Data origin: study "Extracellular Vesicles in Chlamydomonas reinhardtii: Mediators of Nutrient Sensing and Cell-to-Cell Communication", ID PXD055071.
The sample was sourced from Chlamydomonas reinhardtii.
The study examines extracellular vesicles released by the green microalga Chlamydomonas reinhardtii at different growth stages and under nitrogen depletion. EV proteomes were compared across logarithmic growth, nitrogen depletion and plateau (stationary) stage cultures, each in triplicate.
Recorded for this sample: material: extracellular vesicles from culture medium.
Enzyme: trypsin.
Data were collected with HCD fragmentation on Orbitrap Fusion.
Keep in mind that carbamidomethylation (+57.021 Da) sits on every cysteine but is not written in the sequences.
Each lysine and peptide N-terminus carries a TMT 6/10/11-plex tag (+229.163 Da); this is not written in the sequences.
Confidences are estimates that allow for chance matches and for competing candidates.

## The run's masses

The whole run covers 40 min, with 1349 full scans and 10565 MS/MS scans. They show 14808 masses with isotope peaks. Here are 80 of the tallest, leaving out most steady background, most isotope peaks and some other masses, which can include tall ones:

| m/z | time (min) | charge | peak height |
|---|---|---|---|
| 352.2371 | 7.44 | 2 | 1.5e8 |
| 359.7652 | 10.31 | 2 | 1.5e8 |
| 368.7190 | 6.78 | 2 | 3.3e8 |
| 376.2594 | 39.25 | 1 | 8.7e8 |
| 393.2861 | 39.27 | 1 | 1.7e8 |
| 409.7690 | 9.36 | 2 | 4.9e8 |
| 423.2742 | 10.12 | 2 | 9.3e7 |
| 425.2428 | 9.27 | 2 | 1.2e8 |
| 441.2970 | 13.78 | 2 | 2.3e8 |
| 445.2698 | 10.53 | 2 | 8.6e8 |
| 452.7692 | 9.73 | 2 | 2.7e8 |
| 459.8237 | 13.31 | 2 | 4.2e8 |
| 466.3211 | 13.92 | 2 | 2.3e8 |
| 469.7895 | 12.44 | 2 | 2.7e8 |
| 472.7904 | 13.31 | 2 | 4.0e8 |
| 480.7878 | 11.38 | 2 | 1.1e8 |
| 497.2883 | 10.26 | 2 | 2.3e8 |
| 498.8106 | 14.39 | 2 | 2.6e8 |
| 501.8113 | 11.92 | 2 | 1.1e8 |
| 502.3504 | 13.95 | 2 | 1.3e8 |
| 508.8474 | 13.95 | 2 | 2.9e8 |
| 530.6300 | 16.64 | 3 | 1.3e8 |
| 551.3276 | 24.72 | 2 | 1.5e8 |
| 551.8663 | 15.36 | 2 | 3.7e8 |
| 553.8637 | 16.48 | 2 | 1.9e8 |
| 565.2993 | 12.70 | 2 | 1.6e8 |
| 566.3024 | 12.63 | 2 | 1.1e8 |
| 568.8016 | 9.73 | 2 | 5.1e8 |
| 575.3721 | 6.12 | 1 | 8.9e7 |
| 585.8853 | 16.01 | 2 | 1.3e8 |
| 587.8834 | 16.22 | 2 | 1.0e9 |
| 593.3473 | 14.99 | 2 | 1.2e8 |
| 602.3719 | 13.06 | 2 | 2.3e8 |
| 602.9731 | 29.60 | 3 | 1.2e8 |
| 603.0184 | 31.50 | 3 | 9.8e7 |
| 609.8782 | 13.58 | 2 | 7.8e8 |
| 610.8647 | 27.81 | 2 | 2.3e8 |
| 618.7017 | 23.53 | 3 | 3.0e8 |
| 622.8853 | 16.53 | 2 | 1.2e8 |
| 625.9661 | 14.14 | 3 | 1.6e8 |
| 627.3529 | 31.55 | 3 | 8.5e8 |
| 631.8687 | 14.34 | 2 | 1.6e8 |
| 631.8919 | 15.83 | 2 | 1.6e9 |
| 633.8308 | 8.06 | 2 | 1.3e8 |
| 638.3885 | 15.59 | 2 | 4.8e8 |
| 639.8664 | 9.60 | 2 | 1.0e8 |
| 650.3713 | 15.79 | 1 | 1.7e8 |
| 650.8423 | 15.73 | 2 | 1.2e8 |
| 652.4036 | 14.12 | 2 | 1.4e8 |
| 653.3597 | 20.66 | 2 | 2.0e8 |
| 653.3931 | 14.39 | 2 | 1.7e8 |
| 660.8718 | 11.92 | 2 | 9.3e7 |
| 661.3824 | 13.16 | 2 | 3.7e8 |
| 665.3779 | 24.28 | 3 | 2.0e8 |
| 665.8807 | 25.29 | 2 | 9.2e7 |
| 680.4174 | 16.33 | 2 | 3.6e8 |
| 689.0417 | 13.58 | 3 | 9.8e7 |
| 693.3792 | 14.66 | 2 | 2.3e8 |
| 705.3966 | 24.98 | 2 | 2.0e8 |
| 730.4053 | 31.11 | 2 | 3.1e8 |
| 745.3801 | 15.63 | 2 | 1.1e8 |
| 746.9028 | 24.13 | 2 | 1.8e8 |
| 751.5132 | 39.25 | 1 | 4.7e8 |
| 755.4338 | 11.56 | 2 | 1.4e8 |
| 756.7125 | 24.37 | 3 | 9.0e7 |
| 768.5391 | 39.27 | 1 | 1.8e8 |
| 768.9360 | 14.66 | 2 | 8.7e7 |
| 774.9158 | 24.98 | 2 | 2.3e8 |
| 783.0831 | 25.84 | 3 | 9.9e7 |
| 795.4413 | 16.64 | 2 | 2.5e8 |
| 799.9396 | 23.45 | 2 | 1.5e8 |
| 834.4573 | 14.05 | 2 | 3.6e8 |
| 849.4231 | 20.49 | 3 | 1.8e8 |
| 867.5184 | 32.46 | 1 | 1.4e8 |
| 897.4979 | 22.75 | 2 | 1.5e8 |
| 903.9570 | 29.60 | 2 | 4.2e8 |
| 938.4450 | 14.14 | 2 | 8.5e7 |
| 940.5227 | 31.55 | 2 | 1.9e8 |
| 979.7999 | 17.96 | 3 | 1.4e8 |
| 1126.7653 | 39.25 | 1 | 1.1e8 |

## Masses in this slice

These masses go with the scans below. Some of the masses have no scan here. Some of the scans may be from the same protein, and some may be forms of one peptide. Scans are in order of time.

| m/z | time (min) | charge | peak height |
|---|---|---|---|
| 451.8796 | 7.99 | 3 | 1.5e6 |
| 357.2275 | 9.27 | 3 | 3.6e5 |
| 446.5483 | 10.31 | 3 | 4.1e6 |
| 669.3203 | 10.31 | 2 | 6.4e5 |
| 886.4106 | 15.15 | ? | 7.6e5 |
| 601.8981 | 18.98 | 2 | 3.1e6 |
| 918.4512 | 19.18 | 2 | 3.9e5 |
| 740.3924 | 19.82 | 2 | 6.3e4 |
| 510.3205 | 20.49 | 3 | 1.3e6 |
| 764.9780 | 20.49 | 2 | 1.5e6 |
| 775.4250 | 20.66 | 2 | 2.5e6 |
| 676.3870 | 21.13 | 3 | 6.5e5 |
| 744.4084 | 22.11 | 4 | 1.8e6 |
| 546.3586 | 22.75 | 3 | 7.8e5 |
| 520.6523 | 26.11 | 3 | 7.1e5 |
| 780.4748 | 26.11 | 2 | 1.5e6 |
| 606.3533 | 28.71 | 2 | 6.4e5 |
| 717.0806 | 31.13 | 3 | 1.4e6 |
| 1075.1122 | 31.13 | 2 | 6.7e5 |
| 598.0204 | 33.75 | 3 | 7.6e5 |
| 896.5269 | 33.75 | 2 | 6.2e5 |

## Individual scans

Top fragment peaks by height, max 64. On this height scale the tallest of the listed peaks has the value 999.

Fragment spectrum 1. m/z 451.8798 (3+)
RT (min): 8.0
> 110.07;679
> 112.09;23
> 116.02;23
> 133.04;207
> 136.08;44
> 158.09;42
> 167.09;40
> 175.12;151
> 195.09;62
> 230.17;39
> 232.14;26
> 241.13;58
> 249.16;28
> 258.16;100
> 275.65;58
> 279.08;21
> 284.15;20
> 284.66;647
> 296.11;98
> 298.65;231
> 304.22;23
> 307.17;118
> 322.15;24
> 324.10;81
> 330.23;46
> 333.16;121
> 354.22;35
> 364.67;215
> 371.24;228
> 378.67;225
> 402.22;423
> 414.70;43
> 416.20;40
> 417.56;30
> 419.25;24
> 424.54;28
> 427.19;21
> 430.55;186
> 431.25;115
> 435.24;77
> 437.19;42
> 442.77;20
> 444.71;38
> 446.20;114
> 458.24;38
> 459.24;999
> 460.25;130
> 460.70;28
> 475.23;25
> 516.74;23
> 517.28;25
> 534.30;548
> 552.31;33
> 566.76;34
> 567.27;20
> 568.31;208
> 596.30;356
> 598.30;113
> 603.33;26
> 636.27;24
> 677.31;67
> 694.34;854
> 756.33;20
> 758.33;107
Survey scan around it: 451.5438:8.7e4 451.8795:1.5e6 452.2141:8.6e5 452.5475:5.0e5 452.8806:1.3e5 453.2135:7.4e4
Peak annotations: 175.12 y1 +R, 322.15 y2 +M(ox), 435.24 y3 +L, 598.30 y4 +Y, 758.33 y5 +C, 402.22 b2 +GD, 459.24 b3 +G, 596.30 b4 +H, 298.65 b4^2, 756.33 b5 +C, 378.67 b5^2, 516.74 b7^2 +YL, 158.09 y1-17, 258.16 y2-64, 371.24 y3-64, 534.30 y4-64, 694.34 y5-64, 568.31 a4, 430.55 precursor-64^3, 446.20 precursor-17^3, 167.09 internal GH-28, 195.09 internal GH, 296.11 internal CY-28, 324.10 internal CY, 437.19 internal CYL, 110.07 imm(H), 112.09 imm(R-17), 133.04 imm(C(cam)), 136.08 imm(Y), 230.17 intact tag
Matches:
  GDGHCYLM(ox)R [99%]
From: Apple domain-containing protein (CHLRE_09g397660v5, A0A2K3DER4)

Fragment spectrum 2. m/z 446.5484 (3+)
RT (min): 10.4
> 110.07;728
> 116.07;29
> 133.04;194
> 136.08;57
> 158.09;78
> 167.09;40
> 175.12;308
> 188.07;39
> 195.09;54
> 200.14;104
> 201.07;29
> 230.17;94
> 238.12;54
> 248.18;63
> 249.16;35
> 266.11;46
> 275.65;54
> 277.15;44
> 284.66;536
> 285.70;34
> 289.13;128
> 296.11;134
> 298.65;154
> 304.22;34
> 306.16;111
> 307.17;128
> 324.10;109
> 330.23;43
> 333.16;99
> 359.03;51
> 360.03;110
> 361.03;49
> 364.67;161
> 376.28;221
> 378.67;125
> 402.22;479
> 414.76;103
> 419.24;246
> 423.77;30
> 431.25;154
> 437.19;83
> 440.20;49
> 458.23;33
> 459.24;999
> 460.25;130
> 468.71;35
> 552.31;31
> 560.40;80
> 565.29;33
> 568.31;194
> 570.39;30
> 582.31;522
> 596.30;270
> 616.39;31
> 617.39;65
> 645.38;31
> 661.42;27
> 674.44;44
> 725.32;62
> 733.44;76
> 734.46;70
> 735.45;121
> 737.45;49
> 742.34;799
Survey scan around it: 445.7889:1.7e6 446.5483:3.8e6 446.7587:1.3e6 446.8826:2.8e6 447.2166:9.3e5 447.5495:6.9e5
Against scan 1, the neutral mass is about 15.99 Da lighter. Shared peaks include that scan's b2, b3, b4, b4^2, b5^2 and y1. Moved by the same mass: scan 1's y2 to 306.16, y3 to 419.24, y4 to 582.31, y5 to 742.34.
Peak annotations: 175.12 y1 +R, 306.16 y2 +M, 419.24 y3 +L, 582.31 y4 +Y, 742.34 y5 +C, 440.20 y6^2 +H, 468.71 y7^2 +G, 402.22 b2 +GD, 459.24 b3 +G, 596.30 b4 +H, 298.65 b4^2, 378.67 b5^2 +C, 158.09 y1-17, 289.13 y2-17, 565.29 y4-17, 725.32 y5-17, 431.25 a3, 568.31 a4, 167.09 internal GH-28, 195.09 internal GH, 249.16 internal YL-28, 277.15 internal YL, 296.11 internal CY-28, 324.10 internal CY, 437.19 internal CYL, 110.07 imm(H), 133.04 imm(C(cam)), 136.08 imm(Y), 230.17 intact tag
Matches:
  GDGHCYLMR [99%]
From: Apple domain-containing protein (CHLRE_09g397660v5, A0A2K3DER4)

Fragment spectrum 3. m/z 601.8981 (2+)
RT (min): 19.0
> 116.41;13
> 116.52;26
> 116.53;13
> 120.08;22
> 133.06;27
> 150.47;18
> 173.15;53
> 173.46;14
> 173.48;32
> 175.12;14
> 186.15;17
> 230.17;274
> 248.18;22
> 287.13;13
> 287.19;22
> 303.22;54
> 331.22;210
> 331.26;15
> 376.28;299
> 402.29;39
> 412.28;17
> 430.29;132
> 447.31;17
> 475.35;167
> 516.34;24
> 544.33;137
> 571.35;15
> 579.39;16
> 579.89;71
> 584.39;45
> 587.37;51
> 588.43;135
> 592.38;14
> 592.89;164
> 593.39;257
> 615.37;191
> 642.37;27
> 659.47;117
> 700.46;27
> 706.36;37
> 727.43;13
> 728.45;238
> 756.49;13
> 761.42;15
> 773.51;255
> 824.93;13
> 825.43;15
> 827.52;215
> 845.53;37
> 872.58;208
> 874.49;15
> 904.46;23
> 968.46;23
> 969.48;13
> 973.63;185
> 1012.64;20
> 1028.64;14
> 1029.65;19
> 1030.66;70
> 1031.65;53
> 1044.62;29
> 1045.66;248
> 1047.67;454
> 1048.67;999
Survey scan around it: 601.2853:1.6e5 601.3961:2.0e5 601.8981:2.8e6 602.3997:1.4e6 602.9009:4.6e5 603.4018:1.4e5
Peak annotations: 376.28 y1 +K, 475.35 y2 +V, 588.43 y3 +L, 659.47 y4 +A, 773.51 y5 +N, 872.58 y6 +V, 331.22 b1 +T, 430.29 b2 +V, 544.33 b3 +N, 615.37 b4 +A, 728.45 b5 +L, 827.52 b6 +V, 756.49 y5-17, 412.28 b2-18, 303.22 a1, 402.29 a2, 516.34 a3, 587.37 a4, 700.46 a5, 592.89 precursor-18^2, 593.39 precursor-17^2, 230.17 intact tag
Matches:
  TVNALVK [99%]
From: Uncharacterized protein (CHLRE_07g339150v5, A8ITH8)

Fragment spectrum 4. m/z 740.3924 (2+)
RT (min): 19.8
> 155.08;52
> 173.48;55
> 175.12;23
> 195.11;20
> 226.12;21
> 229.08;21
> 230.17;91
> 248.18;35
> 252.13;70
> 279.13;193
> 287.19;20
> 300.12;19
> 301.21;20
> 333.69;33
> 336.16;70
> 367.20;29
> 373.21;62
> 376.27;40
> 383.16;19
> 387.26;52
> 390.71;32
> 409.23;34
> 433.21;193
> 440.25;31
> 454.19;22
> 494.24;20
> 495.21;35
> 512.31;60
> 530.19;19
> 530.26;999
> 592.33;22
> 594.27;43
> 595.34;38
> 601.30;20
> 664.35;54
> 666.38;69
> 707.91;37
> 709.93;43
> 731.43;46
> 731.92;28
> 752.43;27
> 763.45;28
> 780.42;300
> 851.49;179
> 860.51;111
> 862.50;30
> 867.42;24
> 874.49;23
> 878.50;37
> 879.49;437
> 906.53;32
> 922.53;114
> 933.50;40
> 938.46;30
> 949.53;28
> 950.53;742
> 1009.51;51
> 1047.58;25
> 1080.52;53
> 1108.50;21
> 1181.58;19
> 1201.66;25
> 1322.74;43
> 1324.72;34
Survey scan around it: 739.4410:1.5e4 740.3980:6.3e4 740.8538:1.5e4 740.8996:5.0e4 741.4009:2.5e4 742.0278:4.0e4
Peak annotations: 279.13 y2 +PY, 336.16 y3 +G, 433.21 y4 +P, 530.26 y5 +P, 601.30 y6 +A, 287.19 b1 +G, 595.34 b4 +PPN, 666.38 b5 +A, 780.42 b6 +N, 879.49 b7 +V, 950.53 b8 +A, 1047.58 b9 +P, 1201.66 b11 +PG, 933.50 b8-17, 752.43 a6, 851.49 a7, 922.53 a8, 155.08 internal PG, 195.11 internal PP, 252.13 internal PPG, 494.24 internal PPNAN, 230.17 intact tag
Matches:
  GPPNANVAPPGPY [99%]
From: Glyoxal or galactose oxidase (CHLRE_16g657250v5, A0A2K3CTA9)

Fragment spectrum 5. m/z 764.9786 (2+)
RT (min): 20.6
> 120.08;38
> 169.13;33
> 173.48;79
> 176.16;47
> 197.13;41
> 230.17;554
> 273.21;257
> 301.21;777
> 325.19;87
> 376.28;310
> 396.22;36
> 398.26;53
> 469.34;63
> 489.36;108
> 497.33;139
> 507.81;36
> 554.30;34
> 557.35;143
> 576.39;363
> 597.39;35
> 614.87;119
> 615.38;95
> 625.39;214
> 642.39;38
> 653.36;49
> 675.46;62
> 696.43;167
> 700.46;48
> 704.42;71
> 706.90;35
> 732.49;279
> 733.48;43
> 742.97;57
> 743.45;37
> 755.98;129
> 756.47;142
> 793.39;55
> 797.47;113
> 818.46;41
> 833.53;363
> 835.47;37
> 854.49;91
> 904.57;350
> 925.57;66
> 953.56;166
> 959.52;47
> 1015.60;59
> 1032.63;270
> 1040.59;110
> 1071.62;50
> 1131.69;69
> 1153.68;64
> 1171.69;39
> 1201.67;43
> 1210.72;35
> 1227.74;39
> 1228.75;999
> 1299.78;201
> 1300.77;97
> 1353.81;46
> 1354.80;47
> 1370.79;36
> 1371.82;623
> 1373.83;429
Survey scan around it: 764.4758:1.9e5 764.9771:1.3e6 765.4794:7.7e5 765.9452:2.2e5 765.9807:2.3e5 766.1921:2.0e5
Peak annotations: 376.28 y1 +K, 489.36 y2 +L, 576.39 y3 +S, 675.46 y4 +V, 833.53 y6 +TG, 904.57 y7 +A, 1032.63 y8 +Q, 1131.69 y9 +V, 1228.75 y10 +P, 614.87 y10^2, 301.21 b1 +A, 398.26 b2 +P, 625.39 b4 +VQ, 696.43 b5 +A, 797.47 b6 +T, 854.49 b7 +G, 953.56 b8 +V, 1040.59 b9 +S, 1153.68 b10 +L, 1015.60 y8-17, 507.81 y8-18^2, 557.35 y9-18^2, 273.21 a1, 469.34 a3, 597.39 a4, 925.57 a8, 755.98 precursor-18^2, 756.47 precursor-17^2, 169.13 internal PV-28, 197.13 internal PV, 325.19 internal PVQ, 396.22 internal PVQA, 230.17 intact tag
Matches:
  APVQATGVSLK [99%]
From: Apple domain-containing protein (CHLRE_16g692200v5, A0A2K3CSI6)

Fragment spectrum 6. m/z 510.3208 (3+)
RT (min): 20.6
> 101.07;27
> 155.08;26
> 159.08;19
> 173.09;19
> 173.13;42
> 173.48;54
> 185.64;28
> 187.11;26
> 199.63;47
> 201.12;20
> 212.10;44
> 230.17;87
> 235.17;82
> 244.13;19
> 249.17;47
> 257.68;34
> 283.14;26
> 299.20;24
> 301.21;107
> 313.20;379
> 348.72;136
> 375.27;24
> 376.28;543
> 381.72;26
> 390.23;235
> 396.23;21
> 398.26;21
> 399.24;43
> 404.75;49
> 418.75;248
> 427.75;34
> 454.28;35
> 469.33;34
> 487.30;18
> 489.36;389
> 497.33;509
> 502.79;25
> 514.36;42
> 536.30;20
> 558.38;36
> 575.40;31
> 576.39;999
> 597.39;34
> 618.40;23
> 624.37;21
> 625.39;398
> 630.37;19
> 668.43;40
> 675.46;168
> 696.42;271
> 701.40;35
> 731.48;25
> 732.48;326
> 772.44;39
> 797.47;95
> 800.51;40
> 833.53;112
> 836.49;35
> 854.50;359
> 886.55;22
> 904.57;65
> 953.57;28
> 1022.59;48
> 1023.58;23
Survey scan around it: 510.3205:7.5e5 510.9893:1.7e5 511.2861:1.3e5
Same neutral mass as scan 5, at another charge and at about the same time. Shared peaks include scan 5's b7, b8, y1, y2, y3, y4, y6 and y7.
Peak annotations: 376.28 y1 +K, 489.36 y2 +L, 576.39 y3 +S, 675.46 y4 +V, 732.48 y5 +G, 833.53 y6 +T, 904.57 y7 +A, 301.21 b1 +A, 398.26 b2 +P, 497.33 b3 +V, 625.39 b4 +Q, 696.42 b5 +A, 797.47 b6 +T, 854.50 b7 +G, 953.57 b8 +V, 558.38 y3-18, 886.55 y7-18, 836.49 b7-18, 1022.59 b9-18, 1023.58 b9-17, 469.33 a3, 597.39 a4, 668.43 a5, 155.08 internal AT-18, 159.08 internal TG, 173.09 internal AT, 173.13 internal SL-28, 187.11 internal VS, 201.12 internal SL, 244.13 internal GVS, 101.07 imm(Q), 230.17 intact tag
Matches:
  APVQATGVSLK [99%]
From: Apple domain-containing protein (CHLRE_16g692200v5, A0A2K3CSI6)

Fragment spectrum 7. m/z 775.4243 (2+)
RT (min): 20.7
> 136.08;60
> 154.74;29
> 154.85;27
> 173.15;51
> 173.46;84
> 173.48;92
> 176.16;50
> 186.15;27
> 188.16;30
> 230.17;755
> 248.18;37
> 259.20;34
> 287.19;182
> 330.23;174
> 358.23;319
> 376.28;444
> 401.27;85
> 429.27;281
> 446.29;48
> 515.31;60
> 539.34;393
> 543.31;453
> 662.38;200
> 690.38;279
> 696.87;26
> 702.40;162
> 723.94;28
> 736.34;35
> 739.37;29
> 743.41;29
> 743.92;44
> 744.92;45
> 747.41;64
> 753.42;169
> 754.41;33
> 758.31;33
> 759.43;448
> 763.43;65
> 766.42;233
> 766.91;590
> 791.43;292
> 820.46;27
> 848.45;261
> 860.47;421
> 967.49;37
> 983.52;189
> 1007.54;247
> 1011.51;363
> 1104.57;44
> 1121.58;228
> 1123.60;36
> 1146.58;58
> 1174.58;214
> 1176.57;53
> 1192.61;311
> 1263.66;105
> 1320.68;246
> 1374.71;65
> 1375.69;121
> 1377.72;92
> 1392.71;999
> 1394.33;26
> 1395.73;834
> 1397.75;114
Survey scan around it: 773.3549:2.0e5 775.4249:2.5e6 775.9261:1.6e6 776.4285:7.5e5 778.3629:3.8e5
Peak annotations: 376.28 y1 +K, 539.34 y2 +Y, 702.40 y3 +Y, 759.43 y4 +G, 860.47 y5 +T, 1007.54 y6 +F, 1121.58 y7 +N, 1263.66 y9 +AA, 287.19 b1 +G, 358.23 b2 +A, 429.27 b3 +A, 543.31 b4 +N, 690.38 b5 +F, 791.43 b6 +T, 848.45 b7 +G, 1011.51 b8 +Y, 1174.58 b9 +Y, 1104.57 y7-17, 259.20 a1, 330.23 a2, 401.27 a3, 515.31 a4, 662.38 a5, 763.43 a6, 820.46 a7, 983.52 a8, 1146.58 a9, 766.42 precursor-18^2, 766.91 precursor-17^2, 136.08 imm(Y), 230.17 intact tag
Matches:
  GAANFTGYYK [99%]
From: Long-chain-fatty-acid--CoA ligase (CHLRE_13g566650v5, A0A2K3CZB8)

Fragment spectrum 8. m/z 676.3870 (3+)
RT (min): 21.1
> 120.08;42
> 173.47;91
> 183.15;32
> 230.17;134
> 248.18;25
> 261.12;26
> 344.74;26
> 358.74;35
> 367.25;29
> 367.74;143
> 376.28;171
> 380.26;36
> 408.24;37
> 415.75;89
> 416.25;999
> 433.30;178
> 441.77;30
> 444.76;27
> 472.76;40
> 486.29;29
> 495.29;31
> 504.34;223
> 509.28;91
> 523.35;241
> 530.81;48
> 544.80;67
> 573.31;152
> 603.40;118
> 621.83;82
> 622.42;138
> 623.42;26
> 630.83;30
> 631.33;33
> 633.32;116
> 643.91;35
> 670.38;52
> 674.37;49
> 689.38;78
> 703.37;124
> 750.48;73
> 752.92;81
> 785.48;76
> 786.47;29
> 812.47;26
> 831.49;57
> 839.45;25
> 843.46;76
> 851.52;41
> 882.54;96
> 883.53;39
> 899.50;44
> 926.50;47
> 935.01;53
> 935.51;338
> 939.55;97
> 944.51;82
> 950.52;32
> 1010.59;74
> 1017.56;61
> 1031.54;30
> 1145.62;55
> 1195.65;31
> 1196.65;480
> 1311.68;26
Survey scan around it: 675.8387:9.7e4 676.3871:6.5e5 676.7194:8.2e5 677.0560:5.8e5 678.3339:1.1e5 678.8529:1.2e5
Peak annotations: 376.28 y1 +K, 523.35 y2 +F, 622.42 y3 +V, 785.48 y4 +Y, 882.54 y5 +P, 441.77 y5^2, 939.55 y6 +G, 1010.59 y7 +A, 1196.65 y9 +GE, 1311.68 y10 +N(deam), 358.74 b2^2 +KE, 831.49 b3 +N(deam), 416.25 b3^2, 444.76 b4^2 +G, 1017.56 b5 +E, 509.28 b5^2, 544.80 b6^2 +A, 1145.62 b7 +G, 573.31 b7^2, 621.83 b8^2 +P, 703.37 b9^2 +Y, 752.92 b10^2 +V, 670.38 precursor-18^3, 261.12 internal PY, 120.08 imm(F), 230.17 intact tag
Matches:
  KEN(deam)GEAGPYVFK [99%]
From: Long-chain-fatty-acid--CoA ligase (CHLRE_13g566650v5, A0A2K3CZB8)

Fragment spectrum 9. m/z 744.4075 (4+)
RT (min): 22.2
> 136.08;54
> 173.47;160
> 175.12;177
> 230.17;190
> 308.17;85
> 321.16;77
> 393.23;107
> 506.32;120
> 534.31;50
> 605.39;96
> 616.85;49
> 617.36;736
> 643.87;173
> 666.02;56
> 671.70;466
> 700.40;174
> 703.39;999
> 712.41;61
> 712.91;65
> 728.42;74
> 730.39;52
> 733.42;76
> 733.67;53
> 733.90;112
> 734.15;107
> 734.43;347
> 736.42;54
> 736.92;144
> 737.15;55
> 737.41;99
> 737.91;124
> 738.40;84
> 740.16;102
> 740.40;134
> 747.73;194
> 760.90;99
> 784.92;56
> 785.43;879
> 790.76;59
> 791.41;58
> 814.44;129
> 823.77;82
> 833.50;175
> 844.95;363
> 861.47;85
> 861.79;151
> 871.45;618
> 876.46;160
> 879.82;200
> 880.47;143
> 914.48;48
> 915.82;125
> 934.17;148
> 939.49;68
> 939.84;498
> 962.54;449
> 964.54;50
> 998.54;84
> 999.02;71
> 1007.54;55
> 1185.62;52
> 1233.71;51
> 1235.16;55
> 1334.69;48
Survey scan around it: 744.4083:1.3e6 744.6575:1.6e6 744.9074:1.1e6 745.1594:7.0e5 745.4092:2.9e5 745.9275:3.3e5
Peak annotations: 175.12 y1 +R, 534.31 y4 +PVY, 876.46 y8, 1233.71 y9 +K, 617.36 y9^2, 703.39 y11^2 +GD, 760.90 y12^2 +N(deam), 844.95 y14^2 +PA, 671.70 y17^3 +PAR, 747.73 y19^3 +VE, 1185.62 y20^2 +E, 790.76 y20^3, 1235.16 y21^2 +V, 823.77 y21^3, 861.47 y22^3 +L, 393.23 b1 +Y, 506.32 b2 +L, 605.39 b3 +V, 734.43 b4 +E, 833.50 b5 +V, 962.54 b6 +E, 643.87 b9^2 +PAR, 785.43 b12^2 +PAN(deam), 871.45 b14^2 +GD, 700.40 b15^3 +K, 814.44 b19^3, 879.82 b21^3 +PV, 934.17 b22^3 +Y, 321.16 y2-17, 914.48 y15-17^2, 998.54 y17-17^2, 740.16 precursor-17^4, 136.08 imm(Y), 230.17 intact tag, 740.40 precursor-17^4+i
Matches:
  YLVEVEPARPAN(deam)GDKPSASPVYR [99%]
From: Long-chain-fatty-acid--CoA ligase (CHLRE_13g566650v5, A0A2K3CZB8)

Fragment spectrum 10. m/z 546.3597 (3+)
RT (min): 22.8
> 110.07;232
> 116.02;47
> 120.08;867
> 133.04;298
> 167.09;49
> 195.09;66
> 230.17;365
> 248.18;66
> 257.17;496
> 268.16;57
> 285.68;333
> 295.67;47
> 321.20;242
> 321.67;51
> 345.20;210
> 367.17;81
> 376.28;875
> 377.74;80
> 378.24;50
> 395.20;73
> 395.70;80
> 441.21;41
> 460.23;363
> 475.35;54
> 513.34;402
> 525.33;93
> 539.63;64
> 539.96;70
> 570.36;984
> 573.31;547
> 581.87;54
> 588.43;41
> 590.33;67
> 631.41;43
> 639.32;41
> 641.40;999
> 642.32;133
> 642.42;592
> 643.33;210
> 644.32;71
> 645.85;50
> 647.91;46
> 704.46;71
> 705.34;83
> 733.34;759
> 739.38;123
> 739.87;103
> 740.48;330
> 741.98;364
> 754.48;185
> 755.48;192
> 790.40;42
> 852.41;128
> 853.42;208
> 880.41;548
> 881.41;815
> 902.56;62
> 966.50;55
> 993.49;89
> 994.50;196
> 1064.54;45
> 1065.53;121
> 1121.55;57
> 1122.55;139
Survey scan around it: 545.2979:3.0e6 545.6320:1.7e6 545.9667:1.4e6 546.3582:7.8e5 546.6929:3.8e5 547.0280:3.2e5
Peak annotations: 376.28 y1 +K, 475.35 y2 +V, 588.43 y3 +I, 647.91 y7^2, 525.33 b5^2, 581.87 b6^2 +I, 631.41 b7^2 +V, 230.17 intact tag
Matches:
  LKGYEIVK [90%]
From: Long-chain-fatty-acid--CoA ligase (CHLRE_13g566650v5, A0A2K3CZB8)

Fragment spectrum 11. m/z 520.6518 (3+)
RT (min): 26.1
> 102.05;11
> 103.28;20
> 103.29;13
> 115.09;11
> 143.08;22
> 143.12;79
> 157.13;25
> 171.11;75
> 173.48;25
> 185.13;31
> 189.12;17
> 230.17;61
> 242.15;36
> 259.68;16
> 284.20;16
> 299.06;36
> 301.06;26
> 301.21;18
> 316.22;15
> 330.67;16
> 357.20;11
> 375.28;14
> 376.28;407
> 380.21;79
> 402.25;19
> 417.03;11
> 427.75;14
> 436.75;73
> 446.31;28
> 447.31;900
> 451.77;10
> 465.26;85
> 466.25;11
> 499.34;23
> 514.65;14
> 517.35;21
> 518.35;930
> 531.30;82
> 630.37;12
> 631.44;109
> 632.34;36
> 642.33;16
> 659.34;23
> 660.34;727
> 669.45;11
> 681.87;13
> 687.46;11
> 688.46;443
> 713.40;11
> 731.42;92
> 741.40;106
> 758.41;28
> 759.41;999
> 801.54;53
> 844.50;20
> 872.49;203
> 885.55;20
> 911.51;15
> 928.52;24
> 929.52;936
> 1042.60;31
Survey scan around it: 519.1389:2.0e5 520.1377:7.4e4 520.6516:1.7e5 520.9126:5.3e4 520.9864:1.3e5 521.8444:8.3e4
Peak annotations: 376.28 y1 +K, 447.31 y2 +A, 518.35 y3 +A, 259.68 y3^2, 631.44 y4 +L, 316.22 y4^2, 688.46 y5 +G, 801.54 y6 +L, 630.37 y10^2, 301.21 b1 +A, 402.25 b2 +T, 531.30 b3 +E, 660.34 b4 +E, 759.41 b5 +V, 872.49 b6 +L, 929.52 b7 +G, 1042.60 b8 +L, 642.33 b4-18, 741.40 b5-18, 911.51 b7-18, 731.42 a5, 844.50 a6, 514.65 precursor-18^3, 115.09 internal AA-28, 143.08 internal AA, 143.12 internal LG-28, 157.13 internal LA-28, 171.11 internal LG, 185.13 internal LA, 242.15 internal GLA, 284.20 internal LGL, 102.05 imm(E), 230.17 intact tag
Matches:
  ATEEVLGLAAK [99%]
From: Uncharacterized protein (CHLRE_07g339150v5, A8ITH8)

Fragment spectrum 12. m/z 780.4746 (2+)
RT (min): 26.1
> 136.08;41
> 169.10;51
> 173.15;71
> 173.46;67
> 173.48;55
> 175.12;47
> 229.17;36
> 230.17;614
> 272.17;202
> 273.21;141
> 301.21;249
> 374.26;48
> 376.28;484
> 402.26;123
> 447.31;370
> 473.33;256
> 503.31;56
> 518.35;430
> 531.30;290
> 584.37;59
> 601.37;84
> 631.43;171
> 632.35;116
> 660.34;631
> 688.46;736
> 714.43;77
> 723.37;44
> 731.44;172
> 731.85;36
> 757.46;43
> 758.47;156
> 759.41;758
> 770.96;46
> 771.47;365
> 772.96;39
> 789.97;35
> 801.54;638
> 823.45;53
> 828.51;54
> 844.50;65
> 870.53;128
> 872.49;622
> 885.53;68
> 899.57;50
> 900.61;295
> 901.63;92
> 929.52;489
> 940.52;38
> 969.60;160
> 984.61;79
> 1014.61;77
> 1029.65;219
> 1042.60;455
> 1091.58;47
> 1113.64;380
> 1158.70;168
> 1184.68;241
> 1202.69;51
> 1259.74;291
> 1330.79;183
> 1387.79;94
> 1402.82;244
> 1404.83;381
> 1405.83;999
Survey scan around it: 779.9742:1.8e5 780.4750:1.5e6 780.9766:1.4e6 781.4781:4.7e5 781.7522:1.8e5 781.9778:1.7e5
The same neutral mass as scan 11, at another charge and at about the same time. Recurring here: that scan's b7, b8, y1, y2, y3, y4, y5 and y6.
Peak annotations: 376.28 y1 +K, 447.31 y2 +A, 518.35 y3 +A, 631.43 y4 +L, 688.46 y5 +G, 801.54 y6 +L, 900.61 y7 +V, 1029.65 y8 +E, 1158.70 y9 +E, 1259.74 y10 +T, 301.21 b1 +A, 402.26 b2 +T, 531.30 b3 +E, 660.34 b4 +E, 759.41 b5 +V, 872.49 b6 +L, 929.52 b7 +G, 1042.60 b8 +L, 1113.64 b9 +A, 1184.68 b10 +A, 273.21 a1, 374.26 a2, 503.31 a3, 632.35 a4, 844.50 a6, 1014.61 a8, 771.47 precursor-18^2, 230.17 intact tag
Matches:
  ATEEVLGLAAK [99%]
From: Uncharacterized protein (CHLRE_07g339150v5, A8ITH8)

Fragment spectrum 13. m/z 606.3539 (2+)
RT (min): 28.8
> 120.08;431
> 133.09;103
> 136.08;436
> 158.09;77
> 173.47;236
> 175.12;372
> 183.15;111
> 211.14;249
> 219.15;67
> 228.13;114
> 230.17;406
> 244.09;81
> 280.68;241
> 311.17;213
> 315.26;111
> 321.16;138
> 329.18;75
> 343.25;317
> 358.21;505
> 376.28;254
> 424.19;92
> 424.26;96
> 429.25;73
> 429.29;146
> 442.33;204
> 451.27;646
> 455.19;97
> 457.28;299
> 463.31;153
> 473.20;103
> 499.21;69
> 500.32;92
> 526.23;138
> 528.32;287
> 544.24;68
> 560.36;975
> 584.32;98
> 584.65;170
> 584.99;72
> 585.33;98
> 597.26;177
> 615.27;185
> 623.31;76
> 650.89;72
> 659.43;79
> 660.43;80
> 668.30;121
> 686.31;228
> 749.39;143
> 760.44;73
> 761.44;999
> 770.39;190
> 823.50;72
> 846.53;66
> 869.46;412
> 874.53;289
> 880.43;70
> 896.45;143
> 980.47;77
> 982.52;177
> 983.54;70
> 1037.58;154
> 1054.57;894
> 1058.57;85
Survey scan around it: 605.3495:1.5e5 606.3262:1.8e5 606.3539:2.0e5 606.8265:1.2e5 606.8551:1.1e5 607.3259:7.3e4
Peak annotations: 175.12 y1 +R, 451.27 y3 +IY, 623.31 y5 +GD, 770.39 y6 +F, 869.46 y7 +V, 343.25 b1 +L, 442.33 b2 +V, 761.44 b5 +FGD, 874.53 b6 +I, 1037.58 b7 +Y, 158.09 y1-17, 321.16 y2-17, 315.26 a1, 846.53 a6, 120.08 imm(F), 136.08 imm(Y), 230.17 intact tag
Matches:
  LVFGDIYR [99%]
From: Histone deacetylase interacting domain-containing protein (CHLRE_03g180800v5, A0A2K3DXQ9)

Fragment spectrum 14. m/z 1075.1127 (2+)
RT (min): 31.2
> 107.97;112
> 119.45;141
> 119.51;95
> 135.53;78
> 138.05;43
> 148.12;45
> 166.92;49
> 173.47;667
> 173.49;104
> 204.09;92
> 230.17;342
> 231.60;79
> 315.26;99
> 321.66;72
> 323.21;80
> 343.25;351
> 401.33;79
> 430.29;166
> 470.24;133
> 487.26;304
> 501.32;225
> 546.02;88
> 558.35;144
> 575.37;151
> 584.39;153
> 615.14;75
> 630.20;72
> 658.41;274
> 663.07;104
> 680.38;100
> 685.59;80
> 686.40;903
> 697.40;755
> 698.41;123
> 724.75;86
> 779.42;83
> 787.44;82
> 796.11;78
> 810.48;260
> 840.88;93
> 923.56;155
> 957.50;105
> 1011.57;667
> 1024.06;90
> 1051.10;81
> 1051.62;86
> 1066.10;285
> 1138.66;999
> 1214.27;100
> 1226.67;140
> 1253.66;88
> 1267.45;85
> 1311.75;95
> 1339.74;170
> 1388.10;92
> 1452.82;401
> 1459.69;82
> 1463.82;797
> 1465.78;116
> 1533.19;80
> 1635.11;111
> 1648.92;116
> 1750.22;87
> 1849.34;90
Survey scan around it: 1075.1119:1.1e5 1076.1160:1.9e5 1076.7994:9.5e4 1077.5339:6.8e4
Peak annotations: 487.26 y5, 697.40 y7 +PL, 810.48 y8 +L, 923.56 y9 +L, 1051.62 y10 +Q, 1138.66 y11 +S, 1463.82 y14 +PLD, 1648.92 y16 +GQ, 343.25 b1 +L, 430.29 b2 +S, 501.32 b3 +A, 558.35 b4 +G, 686.40 b5 +Q, 1011.57 b8 +PLD, 1226.67 b10 +SQ, 1339.74 b11 +L, 1452.82 b12 +L, 470.24 y5-17, 680.38 y7-17, 787.44 y15-18^2, 315.26 a1, 658.41 a5, 1311.75 a11, 1066.10 precursor-18^2, 230.17 intact tag
Matches:
  LSAGQPLDSQLLPLPAGSR [99%]
From: Apple domain-containing protein (CHLRE_16g692200v5, A0A2K3CSI6)

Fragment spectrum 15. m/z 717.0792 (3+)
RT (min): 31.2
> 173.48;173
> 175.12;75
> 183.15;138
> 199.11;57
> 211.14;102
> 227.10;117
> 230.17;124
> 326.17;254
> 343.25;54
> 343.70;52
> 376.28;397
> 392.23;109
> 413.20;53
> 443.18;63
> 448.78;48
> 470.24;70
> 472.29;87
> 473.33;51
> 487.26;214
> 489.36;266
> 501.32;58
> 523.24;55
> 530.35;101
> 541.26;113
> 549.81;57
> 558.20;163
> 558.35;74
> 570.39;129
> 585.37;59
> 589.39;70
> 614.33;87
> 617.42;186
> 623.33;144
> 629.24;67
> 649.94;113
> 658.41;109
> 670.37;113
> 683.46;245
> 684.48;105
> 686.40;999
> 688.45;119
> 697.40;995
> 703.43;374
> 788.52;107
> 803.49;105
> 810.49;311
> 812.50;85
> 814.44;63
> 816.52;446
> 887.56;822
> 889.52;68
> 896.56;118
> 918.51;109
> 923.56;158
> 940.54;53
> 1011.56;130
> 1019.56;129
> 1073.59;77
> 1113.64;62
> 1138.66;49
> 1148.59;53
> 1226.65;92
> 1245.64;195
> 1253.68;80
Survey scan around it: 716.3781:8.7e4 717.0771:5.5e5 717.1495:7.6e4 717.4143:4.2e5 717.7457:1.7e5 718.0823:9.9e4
The same neutral mass as scan 14, in a different charge state and at about the same time. Shared peaks include that scan's b5, b8, b10, y5, y7, y8, y9 and y11.
Peak annotations: 175.12 y1 +R, 487.26 y5, 697.40 y7 +PL, 810.49 y8 +L, 923.56 y9 +L, 1138.66 y11 +SQ, 1253.68 y12 +D, 343.25 b1 +L, 501.32 b3 +SA, 558.35 b4 +G, 686.40 b5 +Q, 1011.56 b8 +PLD, 1226.65 b10 +SQ, 470.24 y5-17, 473.33 a3, 530.35 a4, 658.41 a5, 326.17 internal PLD, 413.20 internal PLDS, 541.26 internal PLDSQ, 230.17 intact tag
Matches:
  LSAGQPLDSQLLPLPAGSR [99%]
From: Apple domain-containing protein (CHLRE_16g692200v5, A0A2K3CSI6)

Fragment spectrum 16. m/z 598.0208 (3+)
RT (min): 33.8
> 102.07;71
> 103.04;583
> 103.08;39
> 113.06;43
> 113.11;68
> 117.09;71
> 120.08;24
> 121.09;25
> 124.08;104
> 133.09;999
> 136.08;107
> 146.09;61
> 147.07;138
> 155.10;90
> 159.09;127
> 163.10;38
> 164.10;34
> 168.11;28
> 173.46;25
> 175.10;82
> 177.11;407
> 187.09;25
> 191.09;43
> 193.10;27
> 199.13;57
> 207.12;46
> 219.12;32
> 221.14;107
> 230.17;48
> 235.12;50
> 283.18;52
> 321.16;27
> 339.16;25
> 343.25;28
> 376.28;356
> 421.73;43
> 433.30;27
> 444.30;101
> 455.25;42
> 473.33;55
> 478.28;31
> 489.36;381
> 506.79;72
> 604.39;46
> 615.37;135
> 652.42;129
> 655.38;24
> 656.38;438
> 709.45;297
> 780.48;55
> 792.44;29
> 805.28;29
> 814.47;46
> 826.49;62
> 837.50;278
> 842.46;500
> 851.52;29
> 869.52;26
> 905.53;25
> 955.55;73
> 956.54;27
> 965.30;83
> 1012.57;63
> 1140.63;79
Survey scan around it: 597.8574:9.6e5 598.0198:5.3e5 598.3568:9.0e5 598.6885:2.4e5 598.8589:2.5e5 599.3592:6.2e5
Peak annotations: 376.28 y1 +K, 489.36 y2 +I, 652.42 y3 +Y, 709.45 y4 +G, 780.48 y5 +A, 837.50 y6 +G, 343.25 b1 +L, 444.30 b2 +T, 656.38 b4 +PD, 842.46 b5 +W, 955.55 b6 +L, 1012.57 b7 +G, 1140.63 b9 +AG, 814.47 a5, 136.08 imm(Y), 159.09 imm(W), 230.17 intact tag
Matches:
  LTPDWLGAGYIK [99%]
From: Apple domain-containing protein (CHLRE_16g692200v5, A0A2K3CSI6)

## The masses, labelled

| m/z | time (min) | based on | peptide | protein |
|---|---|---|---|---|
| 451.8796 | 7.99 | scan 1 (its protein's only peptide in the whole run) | GDGHCYLM(ox)R | Apple domain-containing protein (A0A2K3DER4) (rests on one peptide) |
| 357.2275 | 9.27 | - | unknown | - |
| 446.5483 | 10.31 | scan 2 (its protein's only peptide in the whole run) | GDGHCYLMR | Apple domain-containing protein (A0A2K3DER4) (rests on one peptide) |
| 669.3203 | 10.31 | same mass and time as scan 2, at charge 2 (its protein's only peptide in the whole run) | GDGHCYLMR | Apple domain-containing protein (A0A2K3DER4) (rests on one peptide) |
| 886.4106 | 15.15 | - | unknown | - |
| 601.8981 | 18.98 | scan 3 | TVNALVK | Uncharacterized protein (A8ITH8) |
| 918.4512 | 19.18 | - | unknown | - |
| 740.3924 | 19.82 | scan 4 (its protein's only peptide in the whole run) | GPPNANVAPPGPY | Glyoxal or galactose oxidase (A0A2K3CTA9) (rests on one peptide) |
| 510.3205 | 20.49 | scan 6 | APVQATGVSLK | Apple domain-containing protein (A0A2K3CSI6) |
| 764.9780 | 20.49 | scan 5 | APVQATGVSLK | Apple domain-containing protein (A0A2K3CSI6) |
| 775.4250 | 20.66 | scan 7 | GAANFTGYYK | Long-chain-fatty-acid--CoA ligase (A0A2K3CZB8) |
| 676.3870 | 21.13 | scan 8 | KEN(deam)GEAGPYVFK | Long-chain-fatty-acid--CoA ligase (A0A2K3CZB8) |
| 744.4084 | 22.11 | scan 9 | YLVEVEPARPAN(deam)GDKPSASPVYR | Long-chain-fatty-acid--CoA ligase (A0A2K3CZB8) |
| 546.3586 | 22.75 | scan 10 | LKGYEIVK | Long-chain-fatty-acid--CoA ligase (A0A2K3CZB8) |
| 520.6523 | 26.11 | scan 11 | ATEEVLGLAAK | Uncharacterized protein (A8ITH8) |
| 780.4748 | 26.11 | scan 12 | ATEEVLGLAAK | Uncharacterized protein (A8ITH8) |
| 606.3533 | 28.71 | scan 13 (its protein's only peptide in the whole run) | LVFGDIYR | Histone deacetylase interacting domain-containing protein (A0A2K3DXQ9) (rests on one peptide) |
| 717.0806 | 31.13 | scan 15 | LSAGQPLDSQLLPLPAGSR | Apple domain-containing protein (A0A2K3CSI6) |
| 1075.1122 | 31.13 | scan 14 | LSAGQPLDSQLLPLPAGSR | Apple domain-containing protein (A0A2K3CSI6) |
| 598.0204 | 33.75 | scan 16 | LTPDWLGAGYIK | Apple domain-containing protein (A0A2K3CSI6) |
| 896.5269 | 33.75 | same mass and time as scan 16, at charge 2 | LTPDWLGAGYIK | Apple domain-containing protein (A0A2K3CSI6) |

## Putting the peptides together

- Scans 3, 11 and 12: 2 peptides of Uncharacterized protein (CHLRE_07g339150v5, A8ITH8). These scans cover residues 154-160 and 343-353 of its 577 residues.
- Scans 5, 6, 14, 15 and 16: 3 peptides of Apple domain-containing protein (CHLRE_16g692200v5, A0A2K3CSI6). These scans cover residues 84-102, 130-140 and 356-367 of its 878 residues.
- Scans 7, 8, 9 and 10: 4 peptides of Long-chain-fatty-acid--CoA ligase (CHLRE_13g566650v5, A0A2K3CZB8). These scans cover residues 9-31, 70-81, 477-486 and 613-620 of its 672 residues.